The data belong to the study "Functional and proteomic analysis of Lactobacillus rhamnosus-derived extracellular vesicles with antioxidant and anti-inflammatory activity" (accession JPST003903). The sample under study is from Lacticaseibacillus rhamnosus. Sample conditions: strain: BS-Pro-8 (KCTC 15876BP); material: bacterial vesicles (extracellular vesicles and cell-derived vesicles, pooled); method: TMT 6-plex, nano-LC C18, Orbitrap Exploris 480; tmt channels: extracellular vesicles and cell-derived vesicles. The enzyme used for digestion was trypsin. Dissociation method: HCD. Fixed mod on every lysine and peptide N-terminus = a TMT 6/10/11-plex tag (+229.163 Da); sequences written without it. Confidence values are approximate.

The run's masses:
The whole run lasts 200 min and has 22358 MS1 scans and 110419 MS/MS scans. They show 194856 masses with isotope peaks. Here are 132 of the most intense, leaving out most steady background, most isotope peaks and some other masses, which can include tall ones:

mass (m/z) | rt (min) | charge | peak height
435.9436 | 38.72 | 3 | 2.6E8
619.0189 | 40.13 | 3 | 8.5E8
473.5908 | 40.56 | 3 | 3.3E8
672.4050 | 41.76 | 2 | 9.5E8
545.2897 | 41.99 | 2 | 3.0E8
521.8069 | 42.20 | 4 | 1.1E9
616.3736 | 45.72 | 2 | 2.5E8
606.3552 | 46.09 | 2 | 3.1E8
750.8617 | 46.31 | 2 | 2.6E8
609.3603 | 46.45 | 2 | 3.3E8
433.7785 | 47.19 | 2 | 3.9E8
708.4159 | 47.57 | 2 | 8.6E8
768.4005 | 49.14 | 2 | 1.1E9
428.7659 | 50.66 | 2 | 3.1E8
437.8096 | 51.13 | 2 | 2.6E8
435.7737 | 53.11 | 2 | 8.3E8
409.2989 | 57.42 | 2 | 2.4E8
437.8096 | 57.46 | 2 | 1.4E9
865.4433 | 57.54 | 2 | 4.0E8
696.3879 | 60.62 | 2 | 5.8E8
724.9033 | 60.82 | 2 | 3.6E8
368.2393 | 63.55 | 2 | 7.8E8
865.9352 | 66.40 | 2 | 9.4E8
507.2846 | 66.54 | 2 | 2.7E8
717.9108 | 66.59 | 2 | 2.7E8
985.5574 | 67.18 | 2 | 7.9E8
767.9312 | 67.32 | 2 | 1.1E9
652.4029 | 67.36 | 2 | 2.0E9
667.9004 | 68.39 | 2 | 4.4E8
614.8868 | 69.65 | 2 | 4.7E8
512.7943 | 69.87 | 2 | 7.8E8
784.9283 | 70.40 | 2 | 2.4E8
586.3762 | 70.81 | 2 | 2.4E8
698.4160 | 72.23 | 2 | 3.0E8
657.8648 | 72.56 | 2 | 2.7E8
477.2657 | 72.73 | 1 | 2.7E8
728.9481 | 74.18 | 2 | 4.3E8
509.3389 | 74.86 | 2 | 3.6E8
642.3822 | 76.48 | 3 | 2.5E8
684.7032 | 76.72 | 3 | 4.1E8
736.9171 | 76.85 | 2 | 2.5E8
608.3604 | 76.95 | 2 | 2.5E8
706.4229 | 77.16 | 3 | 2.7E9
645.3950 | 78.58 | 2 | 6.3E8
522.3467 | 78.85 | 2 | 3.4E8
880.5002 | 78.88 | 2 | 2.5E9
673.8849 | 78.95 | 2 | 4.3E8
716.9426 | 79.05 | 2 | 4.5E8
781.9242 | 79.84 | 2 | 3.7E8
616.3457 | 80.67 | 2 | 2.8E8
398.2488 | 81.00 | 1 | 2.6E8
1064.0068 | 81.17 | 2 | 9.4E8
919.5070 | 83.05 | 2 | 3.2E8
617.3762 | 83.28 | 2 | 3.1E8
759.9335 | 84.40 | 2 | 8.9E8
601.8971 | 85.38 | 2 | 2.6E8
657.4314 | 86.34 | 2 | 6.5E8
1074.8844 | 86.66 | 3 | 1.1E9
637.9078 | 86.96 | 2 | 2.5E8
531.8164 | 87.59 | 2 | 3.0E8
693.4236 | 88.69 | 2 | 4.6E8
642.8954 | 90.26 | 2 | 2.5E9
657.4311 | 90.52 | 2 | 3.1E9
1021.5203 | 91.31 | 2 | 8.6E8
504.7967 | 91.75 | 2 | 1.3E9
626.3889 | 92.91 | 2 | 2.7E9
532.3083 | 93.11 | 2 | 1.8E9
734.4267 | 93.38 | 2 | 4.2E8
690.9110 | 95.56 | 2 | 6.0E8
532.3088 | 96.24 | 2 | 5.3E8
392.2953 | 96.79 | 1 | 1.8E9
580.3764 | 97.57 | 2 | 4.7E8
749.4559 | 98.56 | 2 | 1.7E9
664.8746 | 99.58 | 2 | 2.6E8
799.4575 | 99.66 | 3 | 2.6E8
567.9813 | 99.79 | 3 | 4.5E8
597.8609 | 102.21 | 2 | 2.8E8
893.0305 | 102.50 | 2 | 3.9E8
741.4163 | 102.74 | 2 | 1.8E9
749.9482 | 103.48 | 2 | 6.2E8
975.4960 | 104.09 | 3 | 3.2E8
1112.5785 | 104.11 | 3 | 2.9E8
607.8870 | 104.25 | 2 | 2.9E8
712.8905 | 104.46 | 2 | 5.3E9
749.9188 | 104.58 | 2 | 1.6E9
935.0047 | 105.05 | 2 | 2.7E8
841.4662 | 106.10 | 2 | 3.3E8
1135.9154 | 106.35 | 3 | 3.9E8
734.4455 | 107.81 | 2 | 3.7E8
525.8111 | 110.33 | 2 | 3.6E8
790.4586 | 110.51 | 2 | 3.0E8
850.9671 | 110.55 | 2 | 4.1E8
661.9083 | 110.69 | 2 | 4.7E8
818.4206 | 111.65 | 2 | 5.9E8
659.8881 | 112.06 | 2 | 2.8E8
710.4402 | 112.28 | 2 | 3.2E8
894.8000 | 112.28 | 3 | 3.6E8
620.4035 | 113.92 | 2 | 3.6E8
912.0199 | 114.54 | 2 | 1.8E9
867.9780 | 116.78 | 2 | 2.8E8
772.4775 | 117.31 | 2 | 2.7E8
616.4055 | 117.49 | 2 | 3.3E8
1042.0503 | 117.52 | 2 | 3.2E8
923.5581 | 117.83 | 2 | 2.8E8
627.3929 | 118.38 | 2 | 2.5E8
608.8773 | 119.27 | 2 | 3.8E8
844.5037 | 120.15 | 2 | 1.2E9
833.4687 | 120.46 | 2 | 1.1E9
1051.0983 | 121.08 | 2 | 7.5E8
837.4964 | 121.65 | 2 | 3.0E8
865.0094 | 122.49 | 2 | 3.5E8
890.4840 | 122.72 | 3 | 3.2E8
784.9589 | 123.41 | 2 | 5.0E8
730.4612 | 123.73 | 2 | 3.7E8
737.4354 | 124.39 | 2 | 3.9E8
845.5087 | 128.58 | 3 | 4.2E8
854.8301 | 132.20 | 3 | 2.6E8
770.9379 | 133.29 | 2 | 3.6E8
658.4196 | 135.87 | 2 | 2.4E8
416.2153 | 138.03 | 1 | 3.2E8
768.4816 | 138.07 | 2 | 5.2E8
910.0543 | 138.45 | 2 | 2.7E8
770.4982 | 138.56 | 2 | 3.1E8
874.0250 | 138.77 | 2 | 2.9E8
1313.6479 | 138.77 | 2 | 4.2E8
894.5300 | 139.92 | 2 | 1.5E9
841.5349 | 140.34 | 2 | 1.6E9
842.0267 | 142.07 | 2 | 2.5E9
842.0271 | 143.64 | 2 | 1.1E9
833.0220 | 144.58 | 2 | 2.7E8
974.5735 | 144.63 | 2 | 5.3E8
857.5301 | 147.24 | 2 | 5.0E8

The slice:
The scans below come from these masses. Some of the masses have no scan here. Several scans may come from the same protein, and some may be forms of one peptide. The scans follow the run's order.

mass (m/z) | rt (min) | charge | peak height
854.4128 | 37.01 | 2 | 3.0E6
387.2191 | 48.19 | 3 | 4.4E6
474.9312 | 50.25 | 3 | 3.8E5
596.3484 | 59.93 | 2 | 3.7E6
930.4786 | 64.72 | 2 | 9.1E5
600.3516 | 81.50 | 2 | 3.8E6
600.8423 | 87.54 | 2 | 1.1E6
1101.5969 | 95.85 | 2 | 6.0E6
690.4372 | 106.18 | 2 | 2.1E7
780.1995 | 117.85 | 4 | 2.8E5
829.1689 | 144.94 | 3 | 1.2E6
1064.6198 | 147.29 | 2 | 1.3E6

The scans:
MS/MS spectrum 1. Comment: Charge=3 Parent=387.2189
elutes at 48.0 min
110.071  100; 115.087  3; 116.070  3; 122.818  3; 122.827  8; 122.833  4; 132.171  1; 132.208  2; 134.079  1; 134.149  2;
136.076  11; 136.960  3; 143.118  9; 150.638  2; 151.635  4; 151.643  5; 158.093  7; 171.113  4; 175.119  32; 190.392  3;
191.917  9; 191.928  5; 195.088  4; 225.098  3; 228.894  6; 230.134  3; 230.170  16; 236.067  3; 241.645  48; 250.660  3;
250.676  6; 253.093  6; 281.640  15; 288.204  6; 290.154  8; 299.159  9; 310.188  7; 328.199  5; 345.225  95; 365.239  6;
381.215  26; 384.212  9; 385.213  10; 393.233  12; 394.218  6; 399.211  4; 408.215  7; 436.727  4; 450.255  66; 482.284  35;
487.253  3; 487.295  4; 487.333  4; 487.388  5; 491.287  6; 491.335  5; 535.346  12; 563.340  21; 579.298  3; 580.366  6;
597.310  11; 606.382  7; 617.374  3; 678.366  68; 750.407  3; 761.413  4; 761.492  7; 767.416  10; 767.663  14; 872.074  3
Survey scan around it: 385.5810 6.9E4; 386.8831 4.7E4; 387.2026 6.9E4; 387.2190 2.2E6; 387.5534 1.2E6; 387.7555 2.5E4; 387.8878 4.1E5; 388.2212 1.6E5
Likeliest peptide: YGLDHGLR
Assignment confidence: very high
Could also be: none in contention
Protein: Aldo/keto reductase (BWR10_02805, A0A5P5Z9D1)
Peak labels: imm(H) = 110.071 | imm(Y) = 136.076 | internal GL-CO = 143.118 | y1-NH3 = 158.093 | internal GL = 171.113 | y1 = 175.119 | internal HG = 195.088 | internal DH-CO = 225.098 | cleaved tag = 230.170 | y4²⁺ = 241.645 | internal DH = 253.093 | y2 = 288.204 | y5-H2O²⁺ = 290.154 | y5²⁺ = 299.159 | y3-NH3 = 328.199 | y3 = 345.225 | a1 = 365.239 | prec-H2O³⁺ = 381.215 | y7²⁺ = 384.212 | b1 = 393.233 | b5-H2O²⁺ = 399.211 | b5²⁺ = 408.215 | b6²⁺ = 436.727 | b2 = 450.255 | y4 = 482.284 | a3 = 535.346 | b3 = 563.340 | y5-H2O = 579.298 | y5 = 597.310 | b4 = 678.366 | y7 = 767.416

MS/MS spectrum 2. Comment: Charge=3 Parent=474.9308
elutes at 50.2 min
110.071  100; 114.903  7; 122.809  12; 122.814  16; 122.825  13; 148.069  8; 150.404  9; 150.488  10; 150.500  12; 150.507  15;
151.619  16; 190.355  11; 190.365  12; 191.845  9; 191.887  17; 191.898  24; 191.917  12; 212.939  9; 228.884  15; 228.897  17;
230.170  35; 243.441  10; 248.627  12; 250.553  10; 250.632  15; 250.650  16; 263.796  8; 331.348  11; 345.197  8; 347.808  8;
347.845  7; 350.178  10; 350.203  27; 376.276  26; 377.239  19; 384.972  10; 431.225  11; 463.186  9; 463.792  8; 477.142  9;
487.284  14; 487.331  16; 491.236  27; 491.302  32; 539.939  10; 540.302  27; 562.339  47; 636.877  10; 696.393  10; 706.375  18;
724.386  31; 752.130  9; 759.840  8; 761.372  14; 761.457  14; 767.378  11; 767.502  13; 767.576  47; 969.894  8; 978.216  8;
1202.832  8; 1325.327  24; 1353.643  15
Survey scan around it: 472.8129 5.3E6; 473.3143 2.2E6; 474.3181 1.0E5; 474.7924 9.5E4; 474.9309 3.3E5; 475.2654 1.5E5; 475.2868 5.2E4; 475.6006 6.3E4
Likeliest peptide: FYPSHADK
Assignment confidence: very high
Could also be: none in contention
Protein: Aldo/keto reductase (BWR10_02805, A0A5P5Z9D1)
Peak labels: imm(H) = 110.071 | cleaved tag = 230.170 | y4²⁺ = 350.203 | y1 = 376.276 | b1 = 377.239 | b5²⁺ = 431.225 | y2 = 491.302 | b2 = 540.302 | y3 = 562.339 | a4 = 696.393 | b4-H2O = 706.375 | b4 = 724.386

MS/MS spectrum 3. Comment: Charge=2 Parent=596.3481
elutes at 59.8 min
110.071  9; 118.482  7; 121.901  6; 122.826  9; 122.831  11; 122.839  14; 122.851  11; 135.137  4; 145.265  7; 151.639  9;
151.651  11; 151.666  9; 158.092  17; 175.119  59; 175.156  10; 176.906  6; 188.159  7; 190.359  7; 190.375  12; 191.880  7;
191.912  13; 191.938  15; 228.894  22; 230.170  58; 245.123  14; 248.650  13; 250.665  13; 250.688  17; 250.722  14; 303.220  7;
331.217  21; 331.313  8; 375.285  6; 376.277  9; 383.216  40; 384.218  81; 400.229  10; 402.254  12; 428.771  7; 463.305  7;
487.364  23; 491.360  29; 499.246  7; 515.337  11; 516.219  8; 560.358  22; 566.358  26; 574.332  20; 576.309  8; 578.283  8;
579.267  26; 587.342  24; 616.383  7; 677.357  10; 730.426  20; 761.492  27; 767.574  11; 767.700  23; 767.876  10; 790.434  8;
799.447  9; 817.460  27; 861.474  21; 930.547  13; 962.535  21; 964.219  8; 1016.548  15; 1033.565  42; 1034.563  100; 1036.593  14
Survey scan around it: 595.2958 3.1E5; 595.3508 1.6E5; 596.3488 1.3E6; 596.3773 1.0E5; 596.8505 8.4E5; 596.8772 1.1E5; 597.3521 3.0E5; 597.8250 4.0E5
Likeliest peptide: TALTNSLSR
Assignment confidence: very high
Could also be: none in contention
Protein: Aldo/keto reductase (BWR10_02805, A0A5P5Z9D1)
Peak labels: y1-NH3 = 158.092 | y1 = 175.119 | cleaved tag = 230.170 | y2-NH3 = 245.123 | a1 = 303.220 | b1 = 331.217 | b2 = 402.254 | b3 = 515.337 | y5 = 576.309 | prec-H2O²⁺ = 587.342 | b4 = 616.383 | y6 = 677.357 | b5 = 730.426 | y7 = 790.434 | b6-H2O = 799.447 | b6 = 817.460 | y8 = 861.474 | b7 = 930.547

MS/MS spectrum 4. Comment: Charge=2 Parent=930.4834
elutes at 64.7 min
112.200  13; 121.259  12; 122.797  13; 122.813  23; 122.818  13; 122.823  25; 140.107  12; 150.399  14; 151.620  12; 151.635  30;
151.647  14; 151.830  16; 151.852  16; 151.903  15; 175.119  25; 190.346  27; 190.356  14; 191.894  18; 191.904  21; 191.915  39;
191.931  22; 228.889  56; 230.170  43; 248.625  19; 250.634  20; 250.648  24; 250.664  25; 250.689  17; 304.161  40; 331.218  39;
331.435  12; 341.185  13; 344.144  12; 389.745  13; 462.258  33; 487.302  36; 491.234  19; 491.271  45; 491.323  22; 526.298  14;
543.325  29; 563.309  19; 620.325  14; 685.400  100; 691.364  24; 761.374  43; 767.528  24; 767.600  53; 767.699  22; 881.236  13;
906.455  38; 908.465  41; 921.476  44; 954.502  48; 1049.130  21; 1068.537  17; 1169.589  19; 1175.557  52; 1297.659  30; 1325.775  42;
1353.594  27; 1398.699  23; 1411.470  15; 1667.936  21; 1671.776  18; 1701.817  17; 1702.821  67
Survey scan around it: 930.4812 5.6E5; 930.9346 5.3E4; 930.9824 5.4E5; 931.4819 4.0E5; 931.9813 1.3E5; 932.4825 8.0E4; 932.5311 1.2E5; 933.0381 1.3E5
Likeliest peptide: TMTGATNPGDAAPGTIR
Assignment confidence: very high
Could also be: none in contention
Protein: Nucleoside diphosphate kinase (ndk, A0A171J350)
Peak labels: y1 = 175.119 | cleaved tag = 230.170 | b1 = 331.218 | b2 = 462.258 | y5-NH3 = 526.298 | y5 = 543.325 | b3 = 563.309 | b4 = 620.325 | y7 = 685.400 | b5 = 691.364 | b7 = 906.455 | prec-H2O²⁺ = 921.476 | y10 = 954.502 | y11 = 1068.537 | y12 = 1169.589 | b10 = 1175.557 | y14 = 1297.659 | y15 = 1398.699

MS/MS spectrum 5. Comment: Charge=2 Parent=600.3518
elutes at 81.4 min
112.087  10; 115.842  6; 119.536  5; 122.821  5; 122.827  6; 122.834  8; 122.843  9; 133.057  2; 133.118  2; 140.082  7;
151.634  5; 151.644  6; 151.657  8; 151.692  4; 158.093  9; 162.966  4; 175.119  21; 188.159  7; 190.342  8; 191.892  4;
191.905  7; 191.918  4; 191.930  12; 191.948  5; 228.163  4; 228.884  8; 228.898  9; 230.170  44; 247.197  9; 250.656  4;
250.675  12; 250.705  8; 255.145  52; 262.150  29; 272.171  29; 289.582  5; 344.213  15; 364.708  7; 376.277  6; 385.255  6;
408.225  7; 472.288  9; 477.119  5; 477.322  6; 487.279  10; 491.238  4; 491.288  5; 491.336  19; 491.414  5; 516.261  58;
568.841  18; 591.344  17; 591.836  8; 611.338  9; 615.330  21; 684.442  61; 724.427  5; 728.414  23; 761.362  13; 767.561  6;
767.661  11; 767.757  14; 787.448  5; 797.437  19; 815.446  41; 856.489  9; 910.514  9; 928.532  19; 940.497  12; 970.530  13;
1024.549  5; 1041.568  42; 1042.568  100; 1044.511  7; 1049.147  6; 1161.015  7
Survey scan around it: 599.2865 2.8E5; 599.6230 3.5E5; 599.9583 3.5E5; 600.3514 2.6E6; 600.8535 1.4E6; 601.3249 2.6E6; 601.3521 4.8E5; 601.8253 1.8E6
Likeliest peptide: NGDVLSIPR
Assignment confidence: very high
Could also be: none in contention
Protein: Aldo/keto reductase (BWR10_02805, A0A5P5Z9D1)
Peak labels: imm(R-NH3) = 112.087 | y1-NH3 = 158.093 | y1 = 175.119 | cleaved tag = 230.170 | y2-NH3 = 255.145 | y2 = 272.171 | b1 = 344.213 | y3 = 385.255 | y4 = 472.288 | b3 = 516.261 | prec-H2O²⁺ = 591.344 | prec-NH3²⁺ = 591.836 | b4 = 615.330 | y6 = 684.442 | b5 = 728.414 | a6 = 787.448 | b6-H2O = 797.437 | b6 = 815.446 | y8 = 856.489 | b7-H2O = 910.514 | b7 = 928.532

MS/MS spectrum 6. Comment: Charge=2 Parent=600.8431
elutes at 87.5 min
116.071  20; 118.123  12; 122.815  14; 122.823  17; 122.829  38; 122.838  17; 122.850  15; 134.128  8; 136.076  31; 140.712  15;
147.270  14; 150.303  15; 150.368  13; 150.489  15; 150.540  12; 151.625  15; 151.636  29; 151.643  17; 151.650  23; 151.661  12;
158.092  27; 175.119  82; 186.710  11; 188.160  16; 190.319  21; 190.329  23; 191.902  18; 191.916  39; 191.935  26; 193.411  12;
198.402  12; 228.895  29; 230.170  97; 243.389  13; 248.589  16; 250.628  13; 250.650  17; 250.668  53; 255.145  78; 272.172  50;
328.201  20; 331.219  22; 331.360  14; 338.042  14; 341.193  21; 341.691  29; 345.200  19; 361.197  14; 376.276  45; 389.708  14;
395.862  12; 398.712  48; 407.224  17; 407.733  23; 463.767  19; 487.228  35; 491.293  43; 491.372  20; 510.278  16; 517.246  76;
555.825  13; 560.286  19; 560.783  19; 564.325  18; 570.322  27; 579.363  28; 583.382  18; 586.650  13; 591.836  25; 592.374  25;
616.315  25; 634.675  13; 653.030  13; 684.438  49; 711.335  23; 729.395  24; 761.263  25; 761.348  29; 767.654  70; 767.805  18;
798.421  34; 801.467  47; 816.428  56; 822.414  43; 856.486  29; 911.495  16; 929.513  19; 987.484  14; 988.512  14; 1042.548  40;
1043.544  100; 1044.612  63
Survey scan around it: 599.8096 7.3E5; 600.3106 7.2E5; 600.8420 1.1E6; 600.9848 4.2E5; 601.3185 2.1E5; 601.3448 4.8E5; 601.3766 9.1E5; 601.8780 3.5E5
Compared with scan 5, the neutral mass is about 0.98 Da heavier. Shared peaks include that scan's y1, y2, y6 and y8. Moved by the same mass: scan 5's b1 to 345.200, b3 to 517.246, b4 to 616.315, b5 to 729.395, b6 to 816.428.
Likeliest peptide: N[Deamidated]GDVLSIPR
Assignment confidence: very high
Could also be: none in contention
Protein: Aldo/keto reductase (BWR10_02805, A0A5P5Z9D1)
Peak labels: y1-NH3 = 158.092 | y1 = 175.119 | cleaved tag = 230.170 | y2-NH3 = 255.145 | y2 = 272.172 | b1 = 345.200 | b3 = 517.246 | prec-H2O²⁺ = 591.836 | b4 = 616.315 | y6 = 684.438 | b5 = 729.395 | b6-H2O = 798.421 | b6 = 816.428 | y8 = 856.486 | b7-H2O = 911.495 | b7 = 929.513

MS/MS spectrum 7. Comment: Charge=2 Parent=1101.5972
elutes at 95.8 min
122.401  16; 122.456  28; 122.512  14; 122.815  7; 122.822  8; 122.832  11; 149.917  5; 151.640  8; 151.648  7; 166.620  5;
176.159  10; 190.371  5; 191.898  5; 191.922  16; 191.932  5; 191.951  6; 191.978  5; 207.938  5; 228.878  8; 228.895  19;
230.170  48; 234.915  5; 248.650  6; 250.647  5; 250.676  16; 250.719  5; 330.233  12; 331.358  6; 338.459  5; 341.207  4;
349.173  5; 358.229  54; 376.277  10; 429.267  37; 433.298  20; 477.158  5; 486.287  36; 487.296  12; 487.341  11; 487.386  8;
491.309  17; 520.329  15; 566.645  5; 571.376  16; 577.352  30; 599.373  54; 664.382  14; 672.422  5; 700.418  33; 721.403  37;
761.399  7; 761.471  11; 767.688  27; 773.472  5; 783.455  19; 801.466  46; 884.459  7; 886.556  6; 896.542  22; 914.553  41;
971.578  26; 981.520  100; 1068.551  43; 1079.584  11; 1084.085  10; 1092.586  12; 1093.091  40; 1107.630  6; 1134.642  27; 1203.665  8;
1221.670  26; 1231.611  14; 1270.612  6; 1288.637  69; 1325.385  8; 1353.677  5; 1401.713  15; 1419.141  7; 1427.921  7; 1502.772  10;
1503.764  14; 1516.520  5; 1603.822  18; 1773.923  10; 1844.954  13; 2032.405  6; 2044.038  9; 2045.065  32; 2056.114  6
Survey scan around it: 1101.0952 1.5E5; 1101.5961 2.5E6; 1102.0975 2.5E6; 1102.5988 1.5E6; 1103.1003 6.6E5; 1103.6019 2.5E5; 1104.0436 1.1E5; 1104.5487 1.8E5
Likeliest peptide: QAGITTIGYSPYGSGSGK
Assignment confidence: very high
Could also be: none in contention
Protein: Aldo/keto reductase (BWR10_02805, A0A5P5Z9D1)
Peak labels: cleaved tag = 230.170 | a1 = 330.233 | b1 = 358.229 | y1 = 376.277 | b2 = 429.267 | y2 = 433.298 | b3 = 486.287 | y3 = 520.329 | a4 = 571.376 | y4 = 577.352 | b4 = 599.373 | y5 = 664.382 | a5 = 672.422 | b5 = 700.418 | y6 = 721.403 | a6 = 773.472 | b6-H2O = 783.455 | b6 = 801.466 | y7 = 884.459 | a7 = 886.556 | b7-H2O = 896.542 | b7 = 914.553 | b8 = 971.578 | y8 = 981.520 | y9 = 1068.551 | prec-H2O²⁺ = 1092.586 | prec-NH3²⁺ = 1093.091 | b9 = 1134.642 | b10-H2O = 1203.665 | b10 = 1221.670 | y10 = 1231.611 | y11-H2O = 1270.612 | y11 = 1288.637 | y12 = 1401.713 | y13 = 1502.772 | y13 isotope = 1503.764 | y14 = 1603.822 | y16 = 1773.923 | y17 = 1844.954

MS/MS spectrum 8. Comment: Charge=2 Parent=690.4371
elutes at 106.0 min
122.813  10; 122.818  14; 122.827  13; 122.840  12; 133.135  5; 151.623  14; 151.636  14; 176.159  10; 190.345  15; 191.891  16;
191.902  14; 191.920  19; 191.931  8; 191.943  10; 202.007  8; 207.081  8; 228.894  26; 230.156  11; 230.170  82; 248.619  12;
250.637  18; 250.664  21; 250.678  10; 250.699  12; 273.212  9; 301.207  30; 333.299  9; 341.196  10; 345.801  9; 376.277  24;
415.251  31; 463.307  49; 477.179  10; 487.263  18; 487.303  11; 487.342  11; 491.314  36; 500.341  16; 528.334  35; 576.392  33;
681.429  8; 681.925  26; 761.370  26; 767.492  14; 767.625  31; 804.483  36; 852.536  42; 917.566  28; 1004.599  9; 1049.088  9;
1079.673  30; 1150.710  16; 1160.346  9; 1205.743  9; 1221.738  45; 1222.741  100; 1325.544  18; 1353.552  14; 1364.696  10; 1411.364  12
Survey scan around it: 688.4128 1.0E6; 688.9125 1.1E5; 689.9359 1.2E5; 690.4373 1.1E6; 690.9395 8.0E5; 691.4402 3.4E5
Likeliest peptide: ANIYLISK
Assignment confidence: very high
Could also be: none in contention
Protein: Aldo/keto reductase (BWR10_02805, A0A5P5Z9D1)
Peak labels: cleaved tag = 230.170 | a1 = 273.212 | b1 = 301.207 | y1 = 376.277 | b2 = 415.251 | y2 = 463.307 | a3 = 500.341 | b3 = 528.334 | y3 = 576.392 | prec-H2O²⁺ = 681.429 | prec-NH3²⁺ = 681.925 | b5 = 804.483 | y5 = 852.536 | b6 = 917.566 | b7 = 1004.599 | y7 = 1079.673

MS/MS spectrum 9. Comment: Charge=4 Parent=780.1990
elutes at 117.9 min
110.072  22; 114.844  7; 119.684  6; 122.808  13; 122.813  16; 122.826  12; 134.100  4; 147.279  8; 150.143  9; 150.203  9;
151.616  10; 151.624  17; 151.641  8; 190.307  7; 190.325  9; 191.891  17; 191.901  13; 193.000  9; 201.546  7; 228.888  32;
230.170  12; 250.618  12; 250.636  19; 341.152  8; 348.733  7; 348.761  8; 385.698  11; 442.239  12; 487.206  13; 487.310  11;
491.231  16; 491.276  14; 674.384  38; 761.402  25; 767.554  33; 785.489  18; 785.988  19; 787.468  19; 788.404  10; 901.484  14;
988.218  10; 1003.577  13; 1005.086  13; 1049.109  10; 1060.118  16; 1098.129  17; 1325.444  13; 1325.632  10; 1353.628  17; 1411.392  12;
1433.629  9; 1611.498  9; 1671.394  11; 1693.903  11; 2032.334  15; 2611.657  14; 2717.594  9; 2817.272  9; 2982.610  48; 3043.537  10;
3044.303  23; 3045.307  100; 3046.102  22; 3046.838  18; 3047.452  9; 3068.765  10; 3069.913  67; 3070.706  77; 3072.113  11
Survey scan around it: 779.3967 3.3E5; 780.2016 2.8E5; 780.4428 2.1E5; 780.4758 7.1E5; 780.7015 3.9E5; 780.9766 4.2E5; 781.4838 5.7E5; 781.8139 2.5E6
Likeliest peptide: AEEQTLVLVKPDGVAQGHIGEVITR
Assignment confidence: moderate
Could also be: none in contention
Protein: Nucleoside diphosphate kinase (ndk, A0A171J350), if the peptide is right
Peak labels: imm(H) = 110.072 | cleaved tag = 230.170 | y9²⁺ = 491.276 | y6 = 674.384 | b10²⁺ = 785.489 | b10²⁺ isotope = 785.988 | y7 = 787.468 | b5 = 788.404 | b6 = 901.484 | b15²⁺ = 1005.086 | b16-H2O²⁺ = 1060.118

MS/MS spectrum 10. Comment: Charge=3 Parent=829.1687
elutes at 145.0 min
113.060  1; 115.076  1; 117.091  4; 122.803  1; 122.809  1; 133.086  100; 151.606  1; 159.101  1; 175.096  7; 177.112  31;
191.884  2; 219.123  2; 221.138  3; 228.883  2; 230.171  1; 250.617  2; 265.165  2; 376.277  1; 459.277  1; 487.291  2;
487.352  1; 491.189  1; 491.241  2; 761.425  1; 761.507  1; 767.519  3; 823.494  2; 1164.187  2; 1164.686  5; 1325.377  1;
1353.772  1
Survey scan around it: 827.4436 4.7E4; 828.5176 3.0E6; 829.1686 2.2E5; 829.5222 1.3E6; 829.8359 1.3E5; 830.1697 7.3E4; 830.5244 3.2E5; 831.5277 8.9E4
Likeliest peptide: GATPLAETLEGLQELKK
Assignment confidence: low
Could also be: none in contention
Protein: Aldo/keto reductase (BWR10_02805, A0A5P5Z9D1), if the peptide is right
Peak labels: cleaved tag = 230.171 | y1 = 376.277 | b3 = 459.277 | prec-NH3³⁺ = 823.494

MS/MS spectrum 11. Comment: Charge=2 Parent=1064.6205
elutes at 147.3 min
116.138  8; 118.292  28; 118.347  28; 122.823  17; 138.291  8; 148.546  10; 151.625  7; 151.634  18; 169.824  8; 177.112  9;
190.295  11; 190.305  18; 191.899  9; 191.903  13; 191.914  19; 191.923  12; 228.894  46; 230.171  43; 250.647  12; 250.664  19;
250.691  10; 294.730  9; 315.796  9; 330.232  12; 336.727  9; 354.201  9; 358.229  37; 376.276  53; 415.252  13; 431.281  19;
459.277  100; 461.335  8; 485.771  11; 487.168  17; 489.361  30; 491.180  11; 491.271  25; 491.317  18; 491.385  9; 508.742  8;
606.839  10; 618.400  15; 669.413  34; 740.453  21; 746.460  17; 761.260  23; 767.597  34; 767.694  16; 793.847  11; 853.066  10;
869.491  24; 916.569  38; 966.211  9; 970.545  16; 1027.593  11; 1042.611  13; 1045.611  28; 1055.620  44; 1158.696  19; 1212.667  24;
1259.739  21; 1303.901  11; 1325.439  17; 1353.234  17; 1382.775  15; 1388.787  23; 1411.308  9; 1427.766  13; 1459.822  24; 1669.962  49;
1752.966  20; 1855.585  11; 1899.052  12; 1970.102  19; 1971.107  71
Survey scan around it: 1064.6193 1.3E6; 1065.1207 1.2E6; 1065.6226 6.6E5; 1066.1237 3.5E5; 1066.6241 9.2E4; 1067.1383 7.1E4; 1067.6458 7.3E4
Likeliest peptide: GATPLAETLEGLQELK
Assignment confidence: very high
Could also be: none in contention
Protein: Aldo/keto reductase (BWR10_02805, A0A5P5Z9D1)
Peak labels: cleaved tag = 230.171 | a2 = 330.232 | b2 = 358.229 | y1 = 376.276 | a3 = 431.281 | b3 = 459.277 | y2 = 489.361 | y3 = 618.400 | b5 = 669.413 | b6 = 740.453 | y4 = 746.460 | b7 = 869.491 | y6 = 916.569 | b8 = 970.545 | y7-H2O = 1027.593 | y7 = 1045.611 | prec-H2O²⁺ = 1055.620 | y8 = 1158.696 | b10 = 1212.667 | y9 = 1259.739 | b12 = 1382.775 | y10 = 1388.787 | y11 = 1459.822 | y13 = 1669.962 | b15 = 1752.966

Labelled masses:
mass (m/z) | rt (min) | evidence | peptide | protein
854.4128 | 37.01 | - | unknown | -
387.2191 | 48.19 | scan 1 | YGLDHGLR | Aldo/keto reductase (A0A5P5Z9D1)
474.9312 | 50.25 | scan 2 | FYPSHADK | Aldo/keto reductase (A0A5P5Z9D1)
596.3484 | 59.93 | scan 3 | TALTNSLSR | Aldo/keto reductase (A0A5P5Z9D1)
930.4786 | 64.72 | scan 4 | TMTGATNPGDAAPGTIR | ndk
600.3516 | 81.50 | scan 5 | NGDVLSIPR | Aldo/keto reductase (A0A5P5Z9D1)
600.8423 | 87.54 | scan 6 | N[Deamidated]GDVLSIPR | Aldo/keto reductase (A0A5P5Z9D1)
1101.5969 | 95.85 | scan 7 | QAGITTIGYSPYGSGSGK | Aldo/keto reductase (A0A5P5Z9D1)
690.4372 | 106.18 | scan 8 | ANIYLISK | Aldo/keto reductase (A0A5P5Z9D1)
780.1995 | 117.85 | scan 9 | AEEQTLVLVKPDGVAQGHIGEVITR (uncertain) | ndk, if the peptide is right
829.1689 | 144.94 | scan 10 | GATPLAETLEGLQELKK (uncertain) | Aldo/keto reductase (A0A5P5Z9D1), if the peptide is right
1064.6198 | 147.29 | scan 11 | GATPLAETLEGLQELK | Aldo/keto reductase (A0A5P5Z9D1)

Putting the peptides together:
- Scans 1, 2, 3, 5, 6, 7, 8 and 11: 7 peptides of Aldo/keto reductase (BWR10_02805, A0A5P5Z9D1). These scans cover residues 38-45, 72-87, 92-100, 115-130, 184-201 and 231-239 of its 281 residues. Scan 10 may belong here too.